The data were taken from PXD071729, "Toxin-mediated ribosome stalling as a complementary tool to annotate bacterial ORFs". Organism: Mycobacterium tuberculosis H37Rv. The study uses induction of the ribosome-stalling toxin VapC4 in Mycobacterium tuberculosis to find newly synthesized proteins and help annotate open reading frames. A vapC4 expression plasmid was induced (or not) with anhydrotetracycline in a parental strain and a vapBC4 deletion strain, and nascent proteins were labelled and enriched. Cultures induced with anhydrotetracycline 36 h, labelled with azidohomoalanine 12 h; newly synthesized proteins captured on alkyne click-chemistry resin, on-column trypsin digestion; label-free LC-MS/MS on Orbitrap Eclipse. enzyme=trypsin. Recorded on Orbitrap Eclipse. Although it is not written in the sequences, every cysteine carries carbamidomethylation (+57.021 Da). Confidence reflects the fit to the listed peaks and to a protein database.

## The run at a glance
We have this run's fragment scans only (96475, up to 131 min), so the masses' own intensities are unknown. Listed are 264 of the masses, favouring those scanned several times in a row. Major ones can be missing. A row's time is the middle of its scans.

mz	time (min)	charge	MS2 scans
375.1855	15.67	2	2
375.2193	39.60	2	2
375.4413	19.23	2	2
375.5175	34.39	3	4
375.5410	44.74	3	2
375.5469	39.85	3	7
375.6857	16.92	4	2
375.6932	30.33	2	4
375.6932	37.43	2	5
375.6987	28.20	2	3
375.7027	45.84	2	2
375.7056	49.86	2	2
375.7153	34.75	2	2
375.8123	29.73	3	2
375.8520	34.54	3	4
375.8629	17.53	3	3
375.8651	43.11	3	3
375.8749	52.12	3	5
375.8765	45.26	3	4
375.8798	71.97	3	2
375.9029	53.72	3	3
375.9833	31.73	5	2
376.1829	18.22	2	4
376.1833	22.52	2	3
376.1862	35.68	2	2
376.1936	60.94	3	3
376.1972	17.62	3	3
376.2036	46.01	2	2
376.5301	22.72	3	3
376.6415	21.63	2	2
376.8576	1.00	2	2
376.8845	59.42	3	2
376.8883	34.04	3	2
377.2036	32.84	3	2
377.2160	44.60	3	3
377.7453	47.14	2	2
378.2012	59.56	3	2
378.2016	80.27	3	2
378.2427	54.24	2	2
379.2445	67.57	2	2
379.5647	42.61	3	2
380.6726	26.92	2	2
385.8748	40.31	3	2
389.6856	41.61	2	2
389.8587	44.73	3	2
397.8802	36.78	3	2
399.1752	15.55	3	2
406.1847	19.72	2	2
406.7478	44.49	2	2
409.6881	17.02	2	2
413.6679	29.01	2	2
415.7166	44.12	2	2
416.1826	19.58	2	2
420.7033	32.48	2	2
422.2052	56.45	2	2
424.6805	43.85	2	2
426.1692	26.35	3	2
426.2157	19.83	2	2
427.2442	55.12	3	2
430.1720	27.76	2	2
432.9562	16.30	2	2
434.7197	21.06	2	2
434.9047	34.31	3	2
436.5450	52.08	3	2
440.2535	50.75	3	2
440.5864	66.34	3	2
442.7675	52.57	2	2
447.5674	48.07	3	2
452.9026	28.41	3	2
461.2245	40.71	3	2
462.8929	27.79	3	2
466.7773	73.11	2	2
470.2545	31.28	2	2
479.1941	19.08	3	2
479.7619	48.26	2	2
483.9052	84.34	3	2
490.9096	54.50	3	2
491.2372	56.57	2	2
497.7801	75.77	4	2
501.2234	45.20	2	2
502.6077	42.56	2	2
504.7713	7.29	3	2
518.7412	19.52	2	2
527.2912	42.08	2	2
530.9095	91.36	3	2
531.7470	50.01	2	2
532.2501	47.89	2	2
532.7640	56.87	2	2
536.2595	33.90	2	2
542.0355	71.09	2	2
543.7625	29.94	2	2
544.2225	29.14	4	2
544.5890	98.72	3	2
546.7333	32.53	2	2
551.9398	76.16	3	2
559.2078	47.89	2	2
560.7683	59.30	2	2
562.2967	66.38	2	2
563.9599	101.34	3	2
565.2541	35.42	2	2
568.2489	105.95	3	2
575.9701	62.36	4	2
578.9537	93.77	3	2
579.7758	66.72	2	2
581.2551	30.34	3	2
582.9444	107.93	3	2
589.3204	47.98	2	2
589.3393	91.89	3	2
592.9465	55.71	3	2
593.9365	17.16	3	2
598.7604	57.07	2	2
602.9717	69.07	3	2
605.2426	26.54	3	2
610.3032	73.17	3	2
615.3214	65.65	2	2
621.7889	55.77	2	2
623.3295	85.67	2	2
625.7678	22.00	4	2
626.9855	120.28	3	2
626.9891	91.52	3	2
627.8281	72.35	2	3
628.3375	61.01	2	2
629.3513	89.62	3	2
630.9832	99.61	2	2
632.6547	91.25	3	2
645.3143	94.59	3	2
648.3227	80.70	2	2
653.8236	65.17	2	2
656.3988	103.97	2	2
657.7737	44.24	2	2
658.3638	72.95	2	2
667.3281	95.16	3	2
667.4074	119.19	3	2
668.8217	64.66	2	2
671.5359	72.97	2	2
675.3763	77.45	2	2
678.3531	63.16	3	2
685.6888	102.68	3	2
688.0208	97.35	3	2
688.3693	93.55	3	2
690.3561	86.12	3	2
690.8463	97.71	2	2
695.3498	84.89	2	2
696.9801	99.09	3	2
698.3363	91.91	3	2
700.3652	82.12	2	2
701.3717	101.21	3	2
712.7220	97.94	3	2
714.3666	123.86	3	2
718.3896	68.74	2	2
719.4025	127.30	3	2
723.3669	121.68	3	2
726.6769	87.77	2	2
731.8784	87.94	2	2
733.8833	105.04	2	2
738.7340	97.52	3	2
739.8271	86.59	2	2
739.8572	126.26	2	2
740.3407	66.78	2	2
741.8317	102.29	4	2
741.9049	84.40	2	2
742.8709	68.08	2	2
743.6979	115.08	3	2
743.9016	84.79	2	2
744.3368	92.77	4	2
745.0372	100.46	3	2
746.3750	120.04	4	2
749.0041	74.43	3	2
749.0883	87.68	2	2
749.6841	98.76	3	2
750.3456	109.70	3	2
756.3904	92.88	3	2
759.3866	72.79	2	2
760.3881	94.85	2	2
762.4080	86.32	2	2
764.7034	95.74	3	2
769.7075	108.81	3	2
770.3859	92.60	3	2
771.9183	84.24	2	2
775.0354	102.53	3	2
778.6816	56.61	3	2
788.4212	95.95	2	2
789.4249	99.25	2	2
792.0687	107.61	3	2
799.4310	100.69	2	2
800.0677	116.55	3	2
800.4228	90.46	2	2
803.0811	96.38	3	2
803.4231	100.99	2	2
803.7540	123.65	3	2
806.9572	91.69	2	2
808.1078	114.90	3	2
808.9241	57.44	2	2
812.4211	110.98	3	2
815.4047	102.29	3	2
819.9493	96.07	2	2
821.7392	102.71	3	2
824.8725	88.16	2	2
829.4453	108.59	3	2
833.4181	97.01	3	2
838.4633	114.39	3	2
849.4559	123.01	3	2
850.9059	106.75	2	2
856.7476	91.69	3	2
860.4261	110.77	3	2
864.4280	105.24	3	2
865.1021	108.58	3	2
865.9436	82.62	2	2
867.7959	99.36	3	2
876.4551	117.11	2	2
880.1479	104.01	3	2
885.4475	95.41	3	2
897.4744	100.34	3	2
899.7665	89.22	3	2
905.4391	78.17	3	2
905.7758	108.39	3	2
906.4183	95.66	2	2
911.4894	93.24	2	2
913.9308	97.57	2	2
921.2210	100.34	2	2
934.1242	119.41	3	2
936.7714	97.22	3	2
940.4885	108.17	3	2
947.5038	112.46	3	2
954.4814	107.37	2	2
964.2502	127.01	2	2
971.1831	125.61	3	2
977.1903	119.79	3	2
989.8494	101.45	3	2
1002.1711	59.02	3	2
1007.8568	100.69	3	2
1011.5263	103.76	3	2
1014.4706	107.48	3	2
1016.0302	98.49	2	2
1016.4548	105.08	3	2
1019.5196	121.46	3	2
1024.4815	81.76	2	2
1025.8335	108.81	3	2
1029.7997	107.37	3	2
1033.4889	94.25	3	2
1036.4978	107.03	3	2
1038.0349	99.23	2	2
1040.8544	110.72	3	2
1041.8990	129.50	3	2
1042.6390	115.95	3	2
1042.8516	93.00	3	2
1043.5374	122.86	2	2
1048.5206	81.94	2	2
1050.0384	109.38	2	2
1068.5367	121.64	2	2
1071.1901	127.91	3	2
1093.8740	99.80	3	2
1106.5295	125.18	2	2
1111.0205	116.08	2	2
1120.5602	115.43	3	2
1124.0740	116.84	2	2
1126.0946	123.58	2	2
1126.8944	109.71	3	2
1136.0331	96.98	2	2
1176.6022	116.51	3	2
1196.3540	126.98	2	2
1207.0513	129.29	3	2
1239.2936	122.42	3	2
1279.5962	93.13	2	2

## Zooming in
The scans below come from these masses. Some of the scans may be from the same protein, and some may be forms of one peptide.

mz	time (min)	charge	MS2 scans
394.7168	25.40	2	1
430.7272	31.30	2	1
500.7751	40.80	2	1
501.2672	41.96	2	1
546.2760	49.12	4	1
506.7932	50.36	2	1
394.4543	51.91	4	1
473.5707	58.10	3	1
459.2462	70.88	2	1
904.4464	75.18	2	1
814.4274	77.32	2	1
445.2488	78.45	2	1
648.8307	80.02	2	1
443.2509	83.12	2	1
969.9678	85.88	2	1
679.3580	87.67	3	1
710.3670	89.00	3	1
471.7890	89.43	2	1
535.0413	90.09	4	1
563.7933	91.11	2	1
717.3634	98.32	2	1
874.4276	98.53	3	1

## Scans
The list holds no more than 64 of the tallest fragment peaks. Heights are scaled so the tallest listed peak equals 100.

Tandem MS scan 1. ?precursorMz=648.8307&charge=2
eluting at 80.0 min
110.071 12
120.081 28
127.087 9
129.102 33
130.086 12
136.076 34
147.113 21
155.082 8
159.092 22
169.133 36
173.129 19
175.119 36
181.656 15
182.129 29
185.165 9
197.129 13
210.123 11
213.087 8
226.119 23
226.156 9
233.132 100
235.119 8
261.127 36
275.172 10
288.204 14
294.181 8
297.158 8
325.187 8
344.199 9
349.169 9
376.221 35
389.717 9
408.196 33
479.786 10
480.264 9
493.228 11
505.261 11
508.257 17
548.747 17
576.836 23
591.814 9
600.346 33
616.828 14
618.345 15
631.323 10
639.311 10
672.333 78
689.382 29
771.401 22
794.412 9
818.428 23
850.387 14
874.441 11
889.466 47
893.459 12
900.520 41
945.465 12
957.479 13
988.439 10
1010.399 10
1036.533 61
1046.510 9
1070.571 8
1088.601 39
Ion assignments: y1 at 147.113; y2 at 275.172; y3 at 376.221; y4 at 505.261; y5 at 618.345; y6 at 689.382; y7 at 818.428; y8 at 889.466; y9 at 1036.533; b2 at 261.127; b3 at 408.196; y1-H2O at 129.102; y1-NH3 at 130.086; b2-CH4SO at 197.129; b3-CH4SO at 344.199; a2 at 233.132; precursor-CH4SO++ at 616.828; imm F at 120.081
Peptide candidates: {"M(ox)LFAEALETQK": 0.99}
From: Probable fatty oxidation protein FadB (fadB, O53872)

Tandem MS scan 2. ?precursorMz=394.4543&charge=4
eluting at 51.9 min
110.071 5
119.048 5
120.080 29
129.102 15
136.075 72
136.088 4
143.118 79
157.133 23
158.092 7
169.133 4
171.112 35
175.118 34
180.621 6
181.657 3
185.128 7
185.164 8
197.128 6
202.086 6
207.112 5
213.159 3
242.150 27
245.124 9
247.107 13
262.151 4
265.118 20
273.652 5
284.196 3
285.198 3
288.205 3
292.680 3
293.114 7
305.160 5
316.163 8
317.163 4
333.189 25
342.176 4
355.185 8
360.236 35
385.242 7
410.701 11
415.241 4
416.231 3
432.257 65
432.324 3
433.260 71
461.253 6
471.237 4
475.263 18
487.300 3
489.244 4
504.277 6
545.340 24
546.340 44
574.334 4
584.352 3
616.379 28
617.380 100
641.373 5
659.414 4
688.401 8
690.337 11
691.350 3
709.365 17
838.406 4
Ion assignments: y1 at 175.118; y3 at 360.236; y3++ at 180.621; y4 at 475.263; y5++ at 273.652; y6 at 709.365; y6++ at 355.185; y7 at 838.406; b6 at 574.334; y1-NH3 at 158.092; y6-H2O at 691.350; y7-H2O++ at 410.701; a6 at 546.340; imm F at 120.080; imm Y at 136.075
Peptide candidates: {"LKGAGFYEYADGKR": 0.99}
From: Probable fatty oxidation protein FadB (fadB, O53872)
Likely interfering peptide: GLAIVASR/2 at m/z 393.75, with b2 at 171.112; b3 at 242.150; y2 at 262.151; y3 at 333.189; y4 at 432.257; y5 at 545.340; y6 at 616.379

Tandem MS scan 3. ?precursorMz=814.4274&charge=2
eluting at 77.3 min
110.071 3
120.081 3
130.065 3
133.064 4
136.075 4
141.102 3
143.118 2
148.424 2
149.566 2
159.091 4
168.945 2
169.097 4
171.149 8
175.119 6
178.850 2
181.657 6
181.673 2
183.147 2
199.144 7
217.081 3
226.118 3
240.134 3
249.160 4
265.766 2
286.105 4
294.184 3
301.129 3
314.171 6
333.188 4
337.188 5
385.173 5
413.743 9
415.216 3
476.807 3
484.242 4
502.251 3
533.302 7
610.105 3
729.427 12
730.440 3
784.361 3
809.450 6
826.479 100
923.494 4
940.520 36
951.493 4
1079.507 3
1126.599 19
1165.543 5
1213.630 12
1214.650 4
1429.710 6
Ion assignments: y1 at 175.119; y3 at 333.188; y5 at 533.302; y7 at 729.427; y8 at 826.479; y8++ at 413.743; y9 at 940.520; y10 at 1126.599; y11 at 1213.630; y13 at 1429.710; b2 at 199.144; b3 at 314.171; b4 at 415.216; b5 at 502.251; y8-NH3 at 809.450; y9-NH3 at 923.494; b5-H2O at 484.242; b7-H2O at 784.361; a2 at 171.149; int. DT at 217.081; int. PPV at 294.184; int. WN at 301.129; imm W at 159.091
Peptide candidates: {"VVDTSWNPPVTVSAR": 0.99}
From: Conserved protein (Rv0443, O53728)

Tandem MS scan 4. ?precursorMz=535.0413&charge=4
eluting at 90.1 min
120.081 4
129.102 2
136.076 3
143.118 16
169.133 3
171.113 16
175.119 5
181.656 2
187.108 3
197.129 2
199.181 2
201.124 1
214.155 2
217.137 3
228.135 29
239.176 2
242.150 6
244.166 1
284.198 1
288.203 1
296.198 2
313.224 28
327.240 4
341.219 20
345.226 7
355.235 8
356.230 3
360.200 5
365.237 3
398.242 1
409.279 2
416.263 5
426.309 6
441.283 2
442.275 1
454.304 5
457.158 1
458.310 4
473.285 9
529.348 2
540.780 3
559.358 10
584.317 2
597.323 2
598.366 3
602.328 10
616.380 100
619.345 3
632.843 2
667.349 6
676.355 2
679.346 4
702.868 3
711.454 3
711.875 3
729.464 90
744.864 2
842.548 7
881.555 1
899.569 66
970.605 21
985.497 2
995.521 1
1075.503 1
Ion assignments: y1 at 175.119; y3 at 360.200; y4 at 473.285; y5 at 602.328; b2 at 171.113; b10++ at 540.780; b11++ at 597.323; b12++ at 632.843; b13++ at 676.355; b14++ at 711.875; y5-H2O at 584.317; b13-H2O++ at 667.349; b14-H2O++ at 702.868; a2 at 143.118; imm F at 120.081
Peptide candidates: {"VAVEKPFGHDLASALELNAR": 0.99}
From: Glucose-6-phosphate 1-dehydrogenase 1 (zwf1, P9WN71)
Likely interfering peptide: VAGLIGTIGIR/2 at m/z 535.34, with b3 at 228.135; y2 at 288.203; b4 at 341.219; y3 at 345.226; b5 at 454.304; y4 at 458.310; y5 at 559.358; y6 at 616.380; y7 at 729.464; y8 at 842.548; y9 at 899.569; y10 at 970.605

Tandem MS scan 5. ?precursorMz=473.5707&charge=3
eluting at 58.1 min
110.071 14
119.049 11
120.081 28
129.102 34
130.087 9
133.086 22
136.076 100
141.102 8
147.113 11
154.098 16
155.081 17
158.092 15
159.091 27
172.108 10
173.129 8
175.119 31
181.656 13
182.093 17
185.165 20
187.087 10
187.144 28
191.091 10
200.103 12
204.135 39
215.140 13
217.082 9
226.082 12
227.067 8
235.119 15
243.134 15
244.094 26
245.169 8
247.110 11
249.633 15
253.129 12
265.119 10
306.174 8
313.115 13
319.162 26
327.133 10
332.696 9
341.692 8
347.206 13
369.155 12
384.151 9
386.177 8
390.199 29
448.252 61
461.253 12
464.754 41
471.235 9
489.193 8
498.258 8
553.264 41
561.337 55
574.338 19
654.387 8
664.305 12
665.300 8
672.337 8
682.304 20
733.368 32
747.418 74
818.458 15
Against scan 2, the neutral mass is about 156.10 Da lighter. The peaks in common include scan 2's b6. Moved by the same mass: that scan's y3 to 204.135 (y2 here), y4 to 319.162 (y3 here), y6 to 553.264 (y5 here), y7 to 682.304 (y6 here).
Ion assignments: y1 at 147.113; y2 at 204.135; y3 at 319.162; y4 at 390.199; y5 at 553.264; y6 at 682.304; b6 at 574.338; y1-H2O at 129.102; y1-NH3 at 130.087; y4-NH3++ at 187.087; b3-H2O++ at 141.102; int. ADG at 244.094; imm F at 120.081; imm Y at 136.076
Peptide candidates: {"LKGAGFYEYADGK": 0.99}
From: Probable fatty oxidation protein FadB (fadB, O53872)

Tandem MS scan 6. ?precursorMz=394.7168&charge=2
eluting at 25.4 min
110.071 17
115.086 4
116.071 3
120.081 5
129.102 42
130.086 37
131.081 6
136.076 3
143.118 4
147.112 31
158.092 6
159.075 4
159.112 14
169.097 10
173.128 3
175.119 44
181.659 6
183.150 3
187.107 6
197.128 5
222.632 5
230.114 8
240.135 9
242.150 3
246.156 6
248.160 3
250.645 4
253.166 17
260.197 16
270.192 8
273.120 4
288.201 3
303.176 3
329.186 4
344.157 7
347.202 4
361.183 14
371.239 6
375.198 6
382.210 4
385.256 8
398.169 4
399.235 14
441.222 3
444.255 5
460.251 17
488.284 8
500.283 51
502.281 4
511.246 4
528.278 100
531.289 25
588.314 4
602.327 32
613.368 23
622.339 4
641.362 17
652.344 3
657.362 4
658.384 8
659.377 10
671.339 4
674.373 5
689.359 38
Ion assignments: y1 at 175.119; y3 at 361.183; y4 at 460.251; y5 at 531.289; y6 at 602.327; y7 at 689.359; b2 at 187.107; b4 at 329.186; y1-NH3 at 158.092; y2-NH3 at 273.120; y3-NH3 at 344.157; b2-H2O at 169.097; b3-H2O at 240.135; a2 at 159.112; int. SAA at 230.114; int. AAV at 242.150
Peptide candidates: {"VSAAVADR": 0.99}
From: Polyketide cyclase / dehydrase and lipid transport (Rv2186c, O53520)

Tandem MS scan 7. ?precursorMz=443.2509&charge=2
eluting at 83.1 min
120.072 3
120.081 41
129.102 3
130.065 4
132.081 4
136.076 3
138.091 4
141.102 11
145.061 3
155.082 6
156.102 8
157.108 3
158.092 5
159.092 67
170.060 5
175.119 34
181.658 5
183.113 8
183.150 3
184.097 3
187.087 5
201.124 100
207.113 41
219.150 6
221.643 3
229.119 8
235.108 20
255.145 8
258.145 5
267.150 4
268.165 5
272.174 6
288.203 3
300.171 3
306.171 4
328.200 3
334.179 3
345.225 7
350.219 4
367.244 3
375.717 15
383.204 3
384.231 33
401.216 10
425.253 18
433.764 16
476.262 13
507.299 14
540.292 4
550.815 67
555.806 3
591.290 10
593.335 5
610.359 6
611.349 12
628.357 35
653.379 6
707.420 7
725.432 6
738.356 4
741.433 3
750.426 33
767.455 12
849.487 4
Ion assignments: y1 at 175.119; y2 at 288.203; y3 at 345.225; y4++ at 221.643; y5 at 628.357; b2 at 145.061; b3 at 258.145; y1-H2O at 157.108; y1-NH3 at 158.092; y3-NH3 at 328.200; y4-NH3 at 425.253; y5-NH3++ at 306.171; int. PGL at 268.165; imm W at 159.092
Peptide candidates: {"SGLWPGLR": 0.99}
From: Probable fatty oxidation protein FadB (fadB, O53872)

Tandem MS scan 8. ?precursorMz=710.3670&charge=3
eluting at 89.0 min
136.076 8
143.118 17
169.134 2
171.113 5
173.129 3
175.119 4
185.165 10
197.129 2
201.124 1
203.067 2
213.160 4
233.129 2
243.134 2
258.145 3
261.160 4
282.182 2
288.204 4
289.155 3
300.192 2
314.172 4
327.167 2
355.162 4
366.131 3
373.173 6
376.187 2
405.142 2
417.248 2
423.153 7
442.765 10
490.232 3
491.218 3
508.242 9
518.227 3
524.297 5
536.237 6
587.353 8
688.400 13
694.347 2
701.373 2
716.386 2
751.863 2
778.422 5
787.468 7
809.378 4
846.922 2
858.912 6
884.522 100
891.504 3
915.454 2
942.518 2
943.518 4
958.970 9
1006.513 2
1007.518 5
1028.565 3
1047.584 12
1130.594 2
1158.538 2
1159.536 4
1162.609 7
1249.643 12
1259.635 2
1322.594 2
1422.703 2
Ion assignments: y1 at 175.119; y2 at 288.204; y7 at 778.422; y8 at 891.504; y9 at 1028.565; y12++ at 694.347; y13++ at 751.863; y14++ at 809.378; y15++ at 858.912; y16++ at 915.454; y17++ at 958.970; b2 at 213.160; b3 at 300.192; b3-H2O at 282.182; a2 at 185.165; imm Y at 136.076
Peptide candidates: {"LVSIVDDCAQHLGQAAYLR": 0.99}
From: Conserved protein (Rv0443, O53728)
Likely interfering peptide: GISDYPVTGLELR/2 at m/z 710.38, with b2 at 171.113; b3 at 258.145; b4 at 373.173; y3 at 417.248; b5 at 536.237; y5 at 587.353; y6 at 688.400; y7 at 787.468; y8 at 884.522; y9 at 1047.584; y10 at 1162.609; y11 at 1249.643

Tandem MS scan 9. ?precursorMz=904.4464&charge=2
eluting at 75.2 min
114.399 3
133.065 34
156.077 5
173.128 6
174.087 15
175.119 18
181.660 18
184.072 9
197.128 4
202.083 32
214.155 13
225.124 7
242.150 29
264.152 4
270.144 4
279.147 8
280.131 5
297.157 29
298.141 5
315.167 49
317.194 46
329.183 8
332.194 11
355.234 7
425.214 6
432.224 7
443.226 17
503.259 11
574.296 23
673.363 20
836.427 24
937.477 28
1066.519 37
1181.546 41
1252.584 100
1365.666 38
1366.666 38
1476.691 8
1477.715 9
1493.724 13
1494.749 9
Ion assignments: y1 at 175.119; y3 at 317.194; y4 at 432.224; y5 at 503.259; y6 at 574.296; y7 at 673.363; y8 at 836.427; y9 at 937.477; y10 at 1066.519; y11 at 1181.546; y12 at 1252.584; y13 at 1365.666; y14 at 1493.724; b2 at 202.083; b3 at 315.167; b4 at 443.226; y14-NH3 at 1476.691; b2-H2O at 184.072; b3-H2O at 297.157; b3-NH3 at 298.141; b4-H2O at 425.214; a2 at 174.087; int. IQ-CO at 214.155; int. IQ at 242.150; int. SIQ at 329.183; int. IQI at 355.234; y13 iso1 at 1366.666
Peptide candidates: {"NSIQIADETYVAADAAR": 0.99}
From: Polyketide cyclase / dehydrase and lipid transport (Rv2186c, O53520)

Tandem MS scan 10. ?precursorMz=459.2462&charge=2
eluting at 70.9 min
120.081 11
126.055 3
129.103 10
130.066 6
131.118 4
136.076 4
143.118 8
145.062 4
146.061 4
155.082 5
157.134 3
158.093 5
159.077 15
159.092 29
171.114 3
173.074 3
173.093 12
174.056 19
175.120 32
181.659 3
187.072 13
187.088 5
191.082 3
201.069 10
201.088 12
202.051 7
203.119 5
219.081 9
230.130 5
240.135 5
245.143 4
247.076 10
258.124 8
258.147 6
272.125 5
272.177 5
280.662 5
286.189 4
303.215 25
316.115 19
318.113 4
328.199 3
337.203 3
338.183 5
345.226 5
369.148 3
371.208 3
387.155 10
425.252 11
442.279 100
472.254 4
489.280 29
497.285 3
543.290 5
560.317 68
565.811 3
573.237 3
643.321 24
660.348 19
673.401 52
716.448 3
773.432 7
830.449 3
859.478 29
Relative to scan 7, this peptide measures about 31.99 Da heavier. Shared peaks include that scan's b2, b3, y1 and y3. Shifted by that mass: scan 7's y5 to 660.348.
Ion assignments: y1 at 175.120; y3 at 345.226; y4 at 442.279; y5 at 660.348; y6 at 773.432; y7 at 830.449; b2 at 145.062; b3 at 258.147; y1-NH3 at 158.093; y3-NH3 at 328.199; y4-NH3 at 425.252; y5-NH3 at 643.321; b3-H2O at 240.135; imm W at 159.092
Peptide candidates: {"SGLW(diox)PGLR": 0.90}
From: Probable fatty oxidation protein FadB (fadB, O53872)

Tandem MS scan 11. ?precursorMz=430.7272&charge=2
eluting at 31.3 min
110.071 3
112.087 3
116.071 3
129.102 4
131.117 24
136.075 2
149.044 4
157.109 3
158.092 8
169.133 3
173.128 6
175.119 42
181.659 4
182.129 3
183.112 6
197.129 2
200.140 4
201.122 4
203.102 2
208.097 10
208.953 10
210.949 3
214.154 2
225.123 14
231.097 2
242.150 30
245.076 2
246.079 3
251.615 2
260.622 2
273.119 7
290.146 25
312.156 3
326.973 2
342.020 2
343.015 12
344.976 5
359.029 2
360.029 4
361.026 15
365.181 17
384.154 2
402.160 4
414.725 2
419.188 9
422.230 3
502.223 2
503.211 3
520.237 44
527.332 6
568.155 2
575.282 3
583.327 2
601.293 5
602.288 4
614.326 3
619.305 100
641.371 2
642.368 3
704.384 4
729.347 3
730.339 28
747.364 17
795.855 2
Ion assignments: y1 at 175.119; y2 at 290.146; y3 at 419.188; y4 at 520.237; y4++ at 260.622; y5 at 619.305; y6 at 747.364; b2 at 242.150; y1-H2O at 157.109; y1-NH3 at 158.092; y2-NH3 at 273.119; y3-NH3 at 402.160; y4-H2O at 502.223; y4-NH3 at 503.211; y4-H2O++ at 251.615; y5-H2O at 601.293; y6-H2O at 729.347; y6-NH3 at 730.339; y6-H2O++ at 365.181; b2-NH3 at 225.123; a2 at 214.154; int. VT-CO at 173.128; int. VT-H2O at 183.112; int. VT at 201.122; int. TE-CO at 203.102; int. TE at 231.097; int. ED at 245.076; imm R-NH3 at 112.087
Peptide candidates: {"LQVTEDR": 0.99}
From: Polyketide cyclase / dehydrase and lipid transport (Rv2186c, O53520)

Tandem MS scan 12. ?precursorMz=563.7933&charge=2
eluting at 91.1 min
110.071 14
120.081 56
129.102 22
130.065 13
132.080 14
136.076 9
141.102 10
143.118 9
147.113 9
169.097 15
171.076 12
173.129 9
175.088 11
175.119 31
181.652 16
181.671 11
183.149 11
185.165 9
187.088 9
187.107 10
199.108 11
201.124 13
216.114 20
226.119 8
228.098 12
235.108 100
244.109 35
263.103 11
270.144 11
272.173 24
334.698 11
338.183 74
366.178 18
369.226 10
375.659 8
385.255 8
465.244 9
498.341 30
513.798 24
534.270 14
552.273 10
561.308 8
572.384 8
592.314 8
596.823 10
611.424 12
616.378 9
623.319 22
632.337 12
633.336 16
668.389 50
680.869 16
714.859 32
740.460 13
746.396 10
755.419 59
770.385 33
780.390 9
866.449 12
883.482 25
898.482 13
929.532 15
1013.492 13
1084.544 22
Ion assignments: y1 at 175.119; y2 at 272.173; y3 at 385.255; y5 at 668.389; y5++ at 334.698; y6 at 755.419; y7 at 883.482; b2 at 244.109; y7-NH3 at 866.449; a2 at 216.114
Peptide candidates: {"GWQSPWLPR": 0.99}
From: Glucose-6-phosphate 1-dehydrogenase 1 (zwf1, P9WN71)
Likely interfering peptide: DFGSTVADKFGIDYR/3 at m/z 564.27, with b2 at 263.103; y2 at 338.183; y5 at 623.319; y6 at 770.385; y7 at 898.482; y9 at 1084.544

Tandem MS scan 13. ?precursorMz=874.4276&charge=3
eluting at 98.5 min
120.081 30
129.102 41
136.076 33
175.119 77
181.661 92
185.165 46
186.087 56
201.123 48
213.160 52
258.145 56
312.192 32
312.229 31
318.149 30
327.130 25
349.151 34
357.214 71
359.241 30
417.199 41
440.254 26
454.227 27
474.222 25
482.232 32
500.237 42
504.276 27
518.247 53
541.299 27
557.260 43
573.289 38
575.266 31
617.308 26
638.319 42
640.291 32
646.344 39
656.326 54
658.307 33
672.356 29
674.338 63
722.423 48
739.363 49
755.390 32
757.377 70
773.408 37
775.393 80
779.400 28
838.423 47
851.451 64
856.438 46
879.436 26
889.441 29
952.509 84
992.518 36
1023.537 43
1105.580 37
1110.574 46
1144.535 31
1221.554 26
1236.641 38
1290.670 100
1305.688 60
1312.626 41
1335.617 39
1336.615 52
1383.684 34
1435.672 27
Ion assignments: y1 at 175.119; y3 at 359.241; y6 at 722.423; y7 at 851.451; y8 at 952.509; y9 at 1023.537; y10 at 1110.574; y12 at 1312.626; y13 at 1383.684; b2 at 186.087; b3 at 349.151; b12-NH3 at 1221.554; int. VAS at 258.145; imm Y at 136.076
Peptide candidates: {"GQYLGYTEVAGVASDSATETYVALR": 0.90}
From: Glucose-6-phosphate 1-dehydrogenase 1 (zwf1, P9WN71)

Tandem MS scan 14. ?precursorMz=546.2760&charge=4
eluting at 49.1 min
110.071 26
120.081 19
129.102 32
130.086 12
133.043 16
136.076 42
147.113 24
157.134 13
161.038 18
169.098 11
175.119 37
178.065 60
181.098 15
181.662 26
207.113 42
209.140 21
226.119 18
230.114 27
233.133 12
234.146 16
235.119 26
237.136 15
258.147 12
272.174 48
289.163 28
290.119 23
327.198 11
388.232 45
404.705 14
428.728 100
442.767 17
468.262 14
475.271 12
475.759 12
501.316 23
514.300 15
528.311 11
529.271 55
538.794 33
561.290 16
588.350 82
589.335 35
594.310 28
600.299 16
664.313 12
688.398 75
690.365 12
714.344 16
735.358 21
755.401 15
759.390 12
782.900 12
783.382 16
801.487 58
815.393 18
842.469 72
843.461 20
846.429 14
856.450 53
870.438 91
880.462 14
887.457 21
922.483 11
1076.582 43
Ion assignments: y1 at 147.113; y8 at 842.469; y10 at 1076.582; y10++ at 538.794; b5 at 529.271; b6 at 600.299; b8 at 714.344; b9 at 815.393; y1-H2O at 129.102; y1-NH3 at 130.086; y2-H2O at 258.147; y5-NH3 at 528.311; y11-NH3++ at 594.310; y15-H2O++ at 782.900; y15-NH3++ at 783.382; b2-NH3 at 169.098; imm H at 110.071; imm Y at 136.076
Peptide candidates: {"KGVEDAGGTYQPHPAEAVVEK": 0.90}
From: Probable fatty oxidation protein FadB (fadB, O53872)

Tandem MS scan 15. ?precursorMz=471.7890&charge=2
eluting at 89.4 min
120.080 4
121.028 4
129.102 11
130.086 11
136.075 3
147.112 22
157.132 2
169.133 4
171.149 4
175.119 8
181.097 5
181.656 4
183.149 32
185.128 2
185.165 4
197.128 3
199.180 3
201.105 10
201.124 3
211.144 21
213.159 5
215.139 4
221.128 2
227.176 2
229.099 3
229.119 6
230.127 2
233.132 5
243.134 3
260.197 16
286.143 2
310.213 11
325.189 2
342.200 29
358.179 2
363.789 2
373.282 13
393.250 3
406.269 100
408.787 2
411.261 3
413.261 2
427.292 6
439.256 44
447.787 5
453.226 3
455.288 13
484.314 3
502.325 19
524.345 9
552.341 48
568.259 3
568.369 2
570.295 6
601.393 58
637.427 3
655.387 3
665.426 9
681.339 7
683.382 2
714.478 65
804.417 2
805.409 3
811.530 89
Ion assignments: y1 at 147.112; y2 at 260.197; y3 at 373.282; y4 at 502.325; y5 at 601.393; y6 at 714.478; y7 at 811.530; y7++ at 406.269; b2 at 229.099; b5 at 570.295; b6 at 683.382; y1-H2O at 129.102; y1-NH3 at 130.086; y4-H2O at 484.314; a2 at 201.105; a6 at 655.387; int. PL-CO at 183.149; int. LV-CO at 185.165; int. II-CO at 199.180; int. VE-CO at 201.124; int. PL at 211.144; int. LV at 213.159; int. EI-CO at 215.139; int. II at 227.176; int. VE at 229.119; int. EI at 243.134; int. PLV at 310.213; int. PLVE at 439.256; int. LVEI at 455.288; int. PLVEI at 552.341; int. PLVEII at 665.426
Peptide candidates: {"MPLVEIIK": 0.99}
From: Probable fatty oxidation protein FadB (fadB, O53872)

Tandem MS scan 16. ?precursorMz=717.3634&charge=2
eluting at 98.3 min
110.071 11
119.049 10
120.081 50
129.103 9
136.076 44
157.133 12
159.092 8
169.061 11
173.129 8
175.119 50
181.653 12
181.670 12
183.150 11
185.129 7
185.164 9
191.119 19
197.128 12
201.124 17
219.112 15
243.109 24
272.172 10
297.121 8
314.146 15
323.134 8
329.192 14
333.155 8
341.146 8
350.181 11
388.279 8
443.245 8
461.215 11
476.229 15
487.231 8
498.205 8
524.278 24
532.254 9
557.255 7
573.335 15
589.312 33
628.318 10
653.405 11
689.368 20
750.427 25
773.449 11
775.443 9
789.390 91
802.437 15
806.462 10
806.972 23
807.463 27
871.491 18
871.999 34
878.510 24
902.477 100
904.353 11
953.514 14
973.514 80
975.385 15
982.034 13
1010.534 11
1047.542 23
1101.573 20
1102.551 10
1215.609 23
Ion assignments: y1 at 175.119; y3 at 476.229; y4 at 589.312; y6 at 789.390; y7 at 902.477; y8 at 973.514; y9 at 1101.573; y10 at 1215.609; b2 at 219.112; b3 at 333.155; b4 at 461.215; b5 at 532.254; b6-NH3 at 628.318; a2 at 191.119; int. AL-CO at 157.133; int. AL at 185.129; int. NQ at 243.109; int. ANQ at 314.146; imm F at 120.081; imm W at 159.092
Peptide candidates: {"FANQALAELWDR": 0.99}
From: Glucose-6-phosphate 1-dehydrogenase 1 (zwf1, P9WN71)

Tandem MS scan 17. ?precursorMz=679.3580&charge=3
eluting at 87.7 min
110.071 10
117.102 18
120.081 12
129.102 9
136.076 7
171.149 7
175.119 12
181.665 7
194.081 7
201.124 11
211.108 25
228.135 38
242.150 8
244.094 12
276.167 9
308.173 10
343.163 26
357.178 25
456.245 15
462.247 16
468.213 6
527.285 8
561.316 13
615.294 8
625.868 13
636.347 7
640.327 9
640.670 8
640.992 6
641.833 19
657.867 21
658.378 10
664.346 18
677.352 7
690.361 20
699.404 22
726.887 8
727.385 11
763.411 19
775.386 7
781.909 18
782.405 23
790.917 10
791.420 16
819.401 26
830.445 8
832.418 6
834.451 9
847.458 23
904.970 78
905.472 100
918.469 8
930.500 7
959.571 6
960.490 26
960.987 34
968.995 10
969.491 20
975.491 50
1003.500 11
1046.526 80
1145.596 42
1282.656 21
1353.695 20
Ion assignments: y1 at 175.119; y2 at 276.167; y3 at 462.247; y4 at 561.316; y5 at 690.361; y6 at 819.401; y7 at 918.469; y8 at 975.491; y9 at 1046.526; y10 at 1145.596; y11 at 1282.656; y11++ at 641.833; y12 at 1353.695; y12++ at 677.352; y13++ at 726.887; y14++ at 790.917; y15++ at 847.458; y16++ at 904.970; y17++ at 968.995; b2 at 228.135; b3 at 343.163; b4 at 456.245; y14-H2O++ at 781.909; y14-NH3++ at 782.405; y17-NH3++ at 960.490; b2-NH3 at 211.108; int. IQ at 242.150; int. QD at 244.094; int. VAH at 308.173; int. QDI at 357.178; imm H at 110.071; y13++ iso1 at 727.385; y14++ iso1 at 791.420; y16++ iso1 at 905.472; y17-NH3++ iso1 at 960.987; y17++ iso1 at 969.491
Peptide candidates: {"VQDIQVAHVAGVEEVWTR": 0.99}
From: Conserved protein (Rv0443, O53728)

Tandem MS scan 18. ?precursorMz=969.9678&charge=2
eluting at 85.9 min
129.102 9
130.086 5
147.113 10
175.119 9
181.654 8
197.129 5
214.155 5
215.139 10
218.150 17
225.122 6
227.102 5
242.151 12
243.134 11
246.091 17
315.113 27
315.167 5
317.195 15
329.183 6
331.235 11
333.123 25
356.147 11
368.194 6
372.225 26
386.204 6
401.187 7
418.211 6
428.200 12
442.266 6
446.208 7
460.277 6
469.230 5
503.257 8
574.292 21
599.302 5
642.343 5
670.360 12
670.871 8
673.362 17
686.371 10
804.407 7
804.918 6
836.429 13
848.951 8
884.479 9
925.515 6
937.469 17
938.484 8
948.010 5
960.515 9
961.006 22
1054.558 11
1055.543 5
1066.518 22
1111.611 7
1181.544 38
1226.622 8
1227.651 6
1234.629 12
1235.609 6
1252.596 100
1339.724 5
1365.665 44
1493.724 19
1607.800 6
Compared with scan 9, this peptide measures about 131.04 Da heavier. The peaks in common include scan 9's y6, y7, y8, y9, y10, y11, y13 and y14. Shifted by that mass: that scan's b2 to 333.123 (b3 here), b3 to 446.208 (b4 here).
Ion assignments: y1 at 175.119; y3 at 317.195; y5 at 503.257; y6 at 574.292; y7 at 673.362; y8 at 836.429; y9 at 937.469; y10 at 1066.518; y11 at 1181.544; y13 at 1365.665; y14 at 1493.724; b2 at 246.091; b3 at 333.123; b4 at 446.208; b3-H2O at 315.113; b4-H2O at 428.200; a4 at 418.211; int. IQ-CO at 214.155; int. IQ at 242.151; int. NSI at 315.167; int. SIQ at 329.183; int. SIQI at 442.266
Peptide candidates: {"MNSIQIADETYVAADAAR": 0.99}
From: Polyketide cyclase / dehydrase and lipid transport (Rv2186c, O53520)
Likely interfering peptide: ELLQDLGREPTPEELAK/2 at m/z 969.51, with y1 at 147.113; y2 at 218.150; b2 at 243.134; y3 at 331.235; y4 at 460.277; b5 at 599.302; y6 at 686.371; y8 at 884.479; b8 at 925.515; b9 at 1054.558; y12 at 1339.724; b14 at 1607.800

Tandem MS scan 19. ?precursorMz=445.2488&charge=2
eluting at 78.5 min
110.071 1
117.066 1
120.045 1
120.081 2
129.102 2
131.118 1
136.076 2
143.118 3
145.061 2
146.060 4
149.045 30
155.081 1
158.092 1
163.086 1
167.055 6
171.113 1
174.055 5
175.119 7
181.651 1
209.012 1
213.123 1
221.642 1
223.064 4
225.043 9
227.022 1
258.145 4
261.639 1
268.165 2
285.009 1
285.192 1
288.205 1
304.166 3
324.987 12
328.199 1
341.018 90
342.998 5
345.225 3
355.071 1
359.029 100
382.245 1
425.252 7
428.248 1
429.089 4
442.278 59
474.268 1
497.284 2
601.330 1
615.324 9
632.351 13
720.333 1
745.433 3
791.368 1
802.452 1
Against scan 7, the neutral mass is about 4.00 Da heavier. Recurring here: scan 7's b2, b3, y1, y2, y3 and y4++. Shifted by that mass: scan 7's y5 to 632.351.
Ion assignments: y1 at 175.119; y2 at 288.205; y3 at 345.225; y4 at 442.278; y4++ at 221.642; y5 at 632.351; y6 at 745.433; y7 at 802.452; b2 at 145.061; b3 at 258.145; y1-NH3 at 158.092; y3-NH3 at 328.199; y4-NH3 at 425.252; y5-NH3 at 615.324; a2 at 117.066; int. PGL at 268.165
Peptide candidates: {"SGLW(kyn)PGLR": 0.90}
From: Probable fatty oxidation protein FadB (fadB, O53872)

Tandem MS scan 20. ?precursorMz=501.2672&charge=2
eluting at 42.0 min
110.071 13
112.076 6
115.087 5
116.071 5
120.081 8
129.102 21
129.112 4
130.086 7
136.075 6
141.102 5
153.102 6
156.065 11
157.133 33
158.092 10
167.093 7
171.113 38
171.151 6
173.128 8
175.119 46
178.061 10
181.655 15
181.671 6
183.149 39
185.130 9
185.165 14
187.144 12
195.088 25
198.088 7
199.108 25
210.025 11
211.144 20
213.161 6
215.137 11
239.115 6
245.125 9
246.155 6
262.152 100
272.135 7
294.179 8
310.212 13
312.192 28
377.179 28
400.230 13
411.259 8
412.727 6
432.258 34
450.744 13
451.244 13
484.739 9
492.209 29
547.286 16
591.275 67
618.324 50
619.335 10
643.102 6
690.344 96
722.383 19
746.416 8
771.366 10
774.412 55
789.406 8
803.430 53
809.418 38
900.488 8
Ion assignments: y1 at 175.119; y2 at 262.152; y3 at 377.179; y4 at 492.209; y5 at 591.275; y6 at 690.344; y7 at 803.430; y8 at 900.488; y8++ at 450.744; b2 at 199.108; b3 at 312.192; b4 at 411.259; y1-NH3 at 158.092; y2-NH3 at 245.125; b3-H2O at 294.179; a2 at 171.113; int. PI-CO at 183.149; int. IV-CO at 185.165; int. PI at 211.144; int. IV at 213.161; int. PIV at 310.212; y8++ iso1 at 451.244
Peptide candidates: {"TPIVVN(deam)DSR": 0.99}
From: Probable fatty oxidation protein FadB (fadB, O53872)

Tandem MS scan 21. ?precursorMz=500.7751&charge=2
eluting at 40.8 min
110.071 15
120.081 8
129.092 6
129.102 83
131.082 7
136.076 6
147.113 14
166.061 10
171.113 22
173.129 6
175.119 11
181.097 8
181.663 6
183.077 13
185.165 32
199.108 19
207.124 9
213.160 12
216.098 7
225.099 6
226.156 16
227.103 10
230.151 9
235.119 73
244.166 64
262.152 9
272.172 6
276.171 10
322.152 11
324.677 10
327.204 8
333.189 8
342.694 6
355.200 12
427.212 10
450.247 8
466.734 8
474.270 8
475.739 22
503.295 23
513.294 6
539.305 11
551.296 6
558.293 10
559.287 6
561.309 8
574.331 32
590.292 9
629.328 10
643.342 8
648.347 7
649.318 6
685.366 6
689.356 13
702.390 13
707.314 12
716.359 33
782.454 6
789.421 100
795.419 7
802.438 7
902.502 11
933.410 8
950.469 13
Against scan 20, the neutral mass is about 0.98 Da lighter. Shared peaks include that scan's b2, y1 and y2. Shifted by that mass, divided by the ion's charge: scan 20's y5 to 590.292, y6 to 689.356, y7 to 802.438, y8++ to 450.247.
Ion assignments: y1 at 175.119; y2 at 262.152; y5 at 590.292; y6 at 689.356; y7 at 802.438; y8++ at 450.247; b2 at 199.108; b2-H2O at 181.097; a2 at 171.113
Peptide candidates: {"TPIVVNDSR": 0.90}
From: Probable fatty oxidation protein FadB (fadB, O53872)
Likely interfering peptide: VLSQAGIASR/2 at m/z 501.29, with b2 at 213.160; y3 at 333.189; y5 at 503.295; y6 at 574.331; y7 at 702.390; y8 at 789.421; y9 at 902.502

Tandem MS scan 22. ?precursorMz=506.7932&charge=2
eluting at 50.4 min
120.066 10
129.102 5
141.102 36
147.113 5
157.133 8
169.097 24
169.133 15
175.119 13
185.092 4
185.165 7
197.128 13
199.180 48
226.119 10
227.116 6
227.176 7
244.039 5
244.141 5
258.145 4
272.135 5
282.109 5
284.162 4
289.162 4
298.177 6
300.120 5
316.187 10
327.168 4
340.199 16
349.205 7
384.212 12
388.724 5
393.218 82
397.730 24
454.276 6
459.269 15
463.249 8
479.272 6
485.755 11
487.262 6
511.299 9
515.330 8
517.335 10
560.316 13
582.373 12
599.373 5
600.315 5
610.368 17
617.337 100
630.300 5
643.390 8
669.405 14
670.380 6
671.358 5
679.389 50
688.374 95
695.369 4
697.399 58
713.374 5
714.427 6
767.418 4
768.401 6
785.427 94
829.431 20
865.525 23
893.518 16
Ion assignments: y1 at 120.066; y3 at 316.187; b2 at 244.141; b4 at 454.276; b5 at 511.299; b6 at 610.368; b7 at 697.399; b7++ at 349.205; b8++ at 397.730; b9 at 893.518; y3-H2O at 298.177; b2-NH3 at 227.116; b7-H2O at 679.389; b7-H2O++ at 340.199; b8-H2O++ at 388.724; a6 at 582.373; a7 at 669.405; a9 at 865.525; int. VSP at 284.162
Peptide candidates: {"SRPIGVSPVT": 0.99}
From: Polyketide cyclase / dehydrase and lipid transport (Rv2186c, O53520)
Likely interfering peptide: LIPAGTGINR/2 at m/z 506.30, with y1 at 175.119; b2 at 227.176; y2 at 289.162; y4 at 459.269; y5 at 560.316; y6 at 617.337; y7 at 688.374; y8 at 785.427

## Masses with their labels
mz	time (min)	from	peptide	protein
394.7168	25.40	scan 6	VSAAVADR	Polyketide cyclase / dehydrase and lipid transport (O53520)
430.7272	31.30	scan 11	LQVTEDR	Polyketide cyclase / dehydrase and lipid transport (O53520)
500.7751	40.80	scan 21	TPIVVNDSR	fadB
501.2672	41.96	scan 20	TPIVVN(deam)DSR	fadB
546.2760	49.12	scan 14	KGVEDAGGTYQPHPAEAVVEK	fadB
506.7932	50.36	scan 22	SRPIGVSPVT	Polyketide cyclase / dehydrase and lipid transport (O53520)
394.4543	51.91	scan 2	LKGAGFYEYADGKR	fadB
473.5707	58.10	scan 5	LKGAGFYEYADGK	fadB
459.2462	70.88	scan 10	SGLW(diox)PGLR	fadB
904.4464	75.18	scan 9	NSIQIADETYVAADAAR	Polyketide cyclase / dehydrase and lipid transport (O53520)
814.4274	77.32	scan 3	VVDTSWNPPVTVSAR	Conserved protein (O53728)
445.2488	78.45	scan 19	SGLW(kyn)PGLR	fadB
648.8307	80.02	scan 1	M(ox)LFAEALETQK	fadB
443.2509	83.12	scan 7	SGLWPGLR	fadB
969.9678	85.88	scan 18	MNSIQIADETYVAADAAR	Polyketide cyclase / dehydrase and lipid transport (O53520)
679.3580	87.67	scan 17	VQDIQVAHVAGVEEVWTR	Conserved protein (O53728)
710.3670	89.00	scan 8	LVSIVDDCAQHLGQAAYLR	Conserved protein (O53728)
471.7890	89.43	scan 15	MPLVEIIK	fadB
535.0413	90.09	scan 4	VAVEKPFGHDLASALELNAR	zwf1
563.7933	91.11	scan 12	GWQSPWLPR	zwf1
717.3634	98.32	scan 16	FANQALAELWDR	zwf1
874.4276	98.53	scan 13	GQYLGYTEVAGVASDSATETYVALR	zwf1

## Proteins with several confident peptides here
- Scans 1, 2, 5, 7, 10, 14, 15, 19, 20 and 21: 7 peptides of Probable fatty oxidation protein FadB (fadB, O53872). These scans cover residues 470-477, 499-507, 569-589, 599-620 and 639-649 of its 720 residues.
- Scans 3, 8 and 17: 3 peptides of Conserved protein (Rv0443, O53728). These scans cover residues 56-73 and 134-167 of its 171 residues.
- Scans 4, 12, 13 and 16: 4 peptides of Glucose-6-phosphate 1-dehydrogenase 1 (zwf1, P9WN71). These scans cover residues 137-156, 186-197, 276-300 and 454-462 of its 466 residues.
- Scans 6, 9, 11, 18 and 22: 5 peptides of Polyketide cyclase / dehydrase and lipid transport (Rv2186c, O53520). These scans cover residues 1-26, 38-44 and 120-129 of its 129 residues.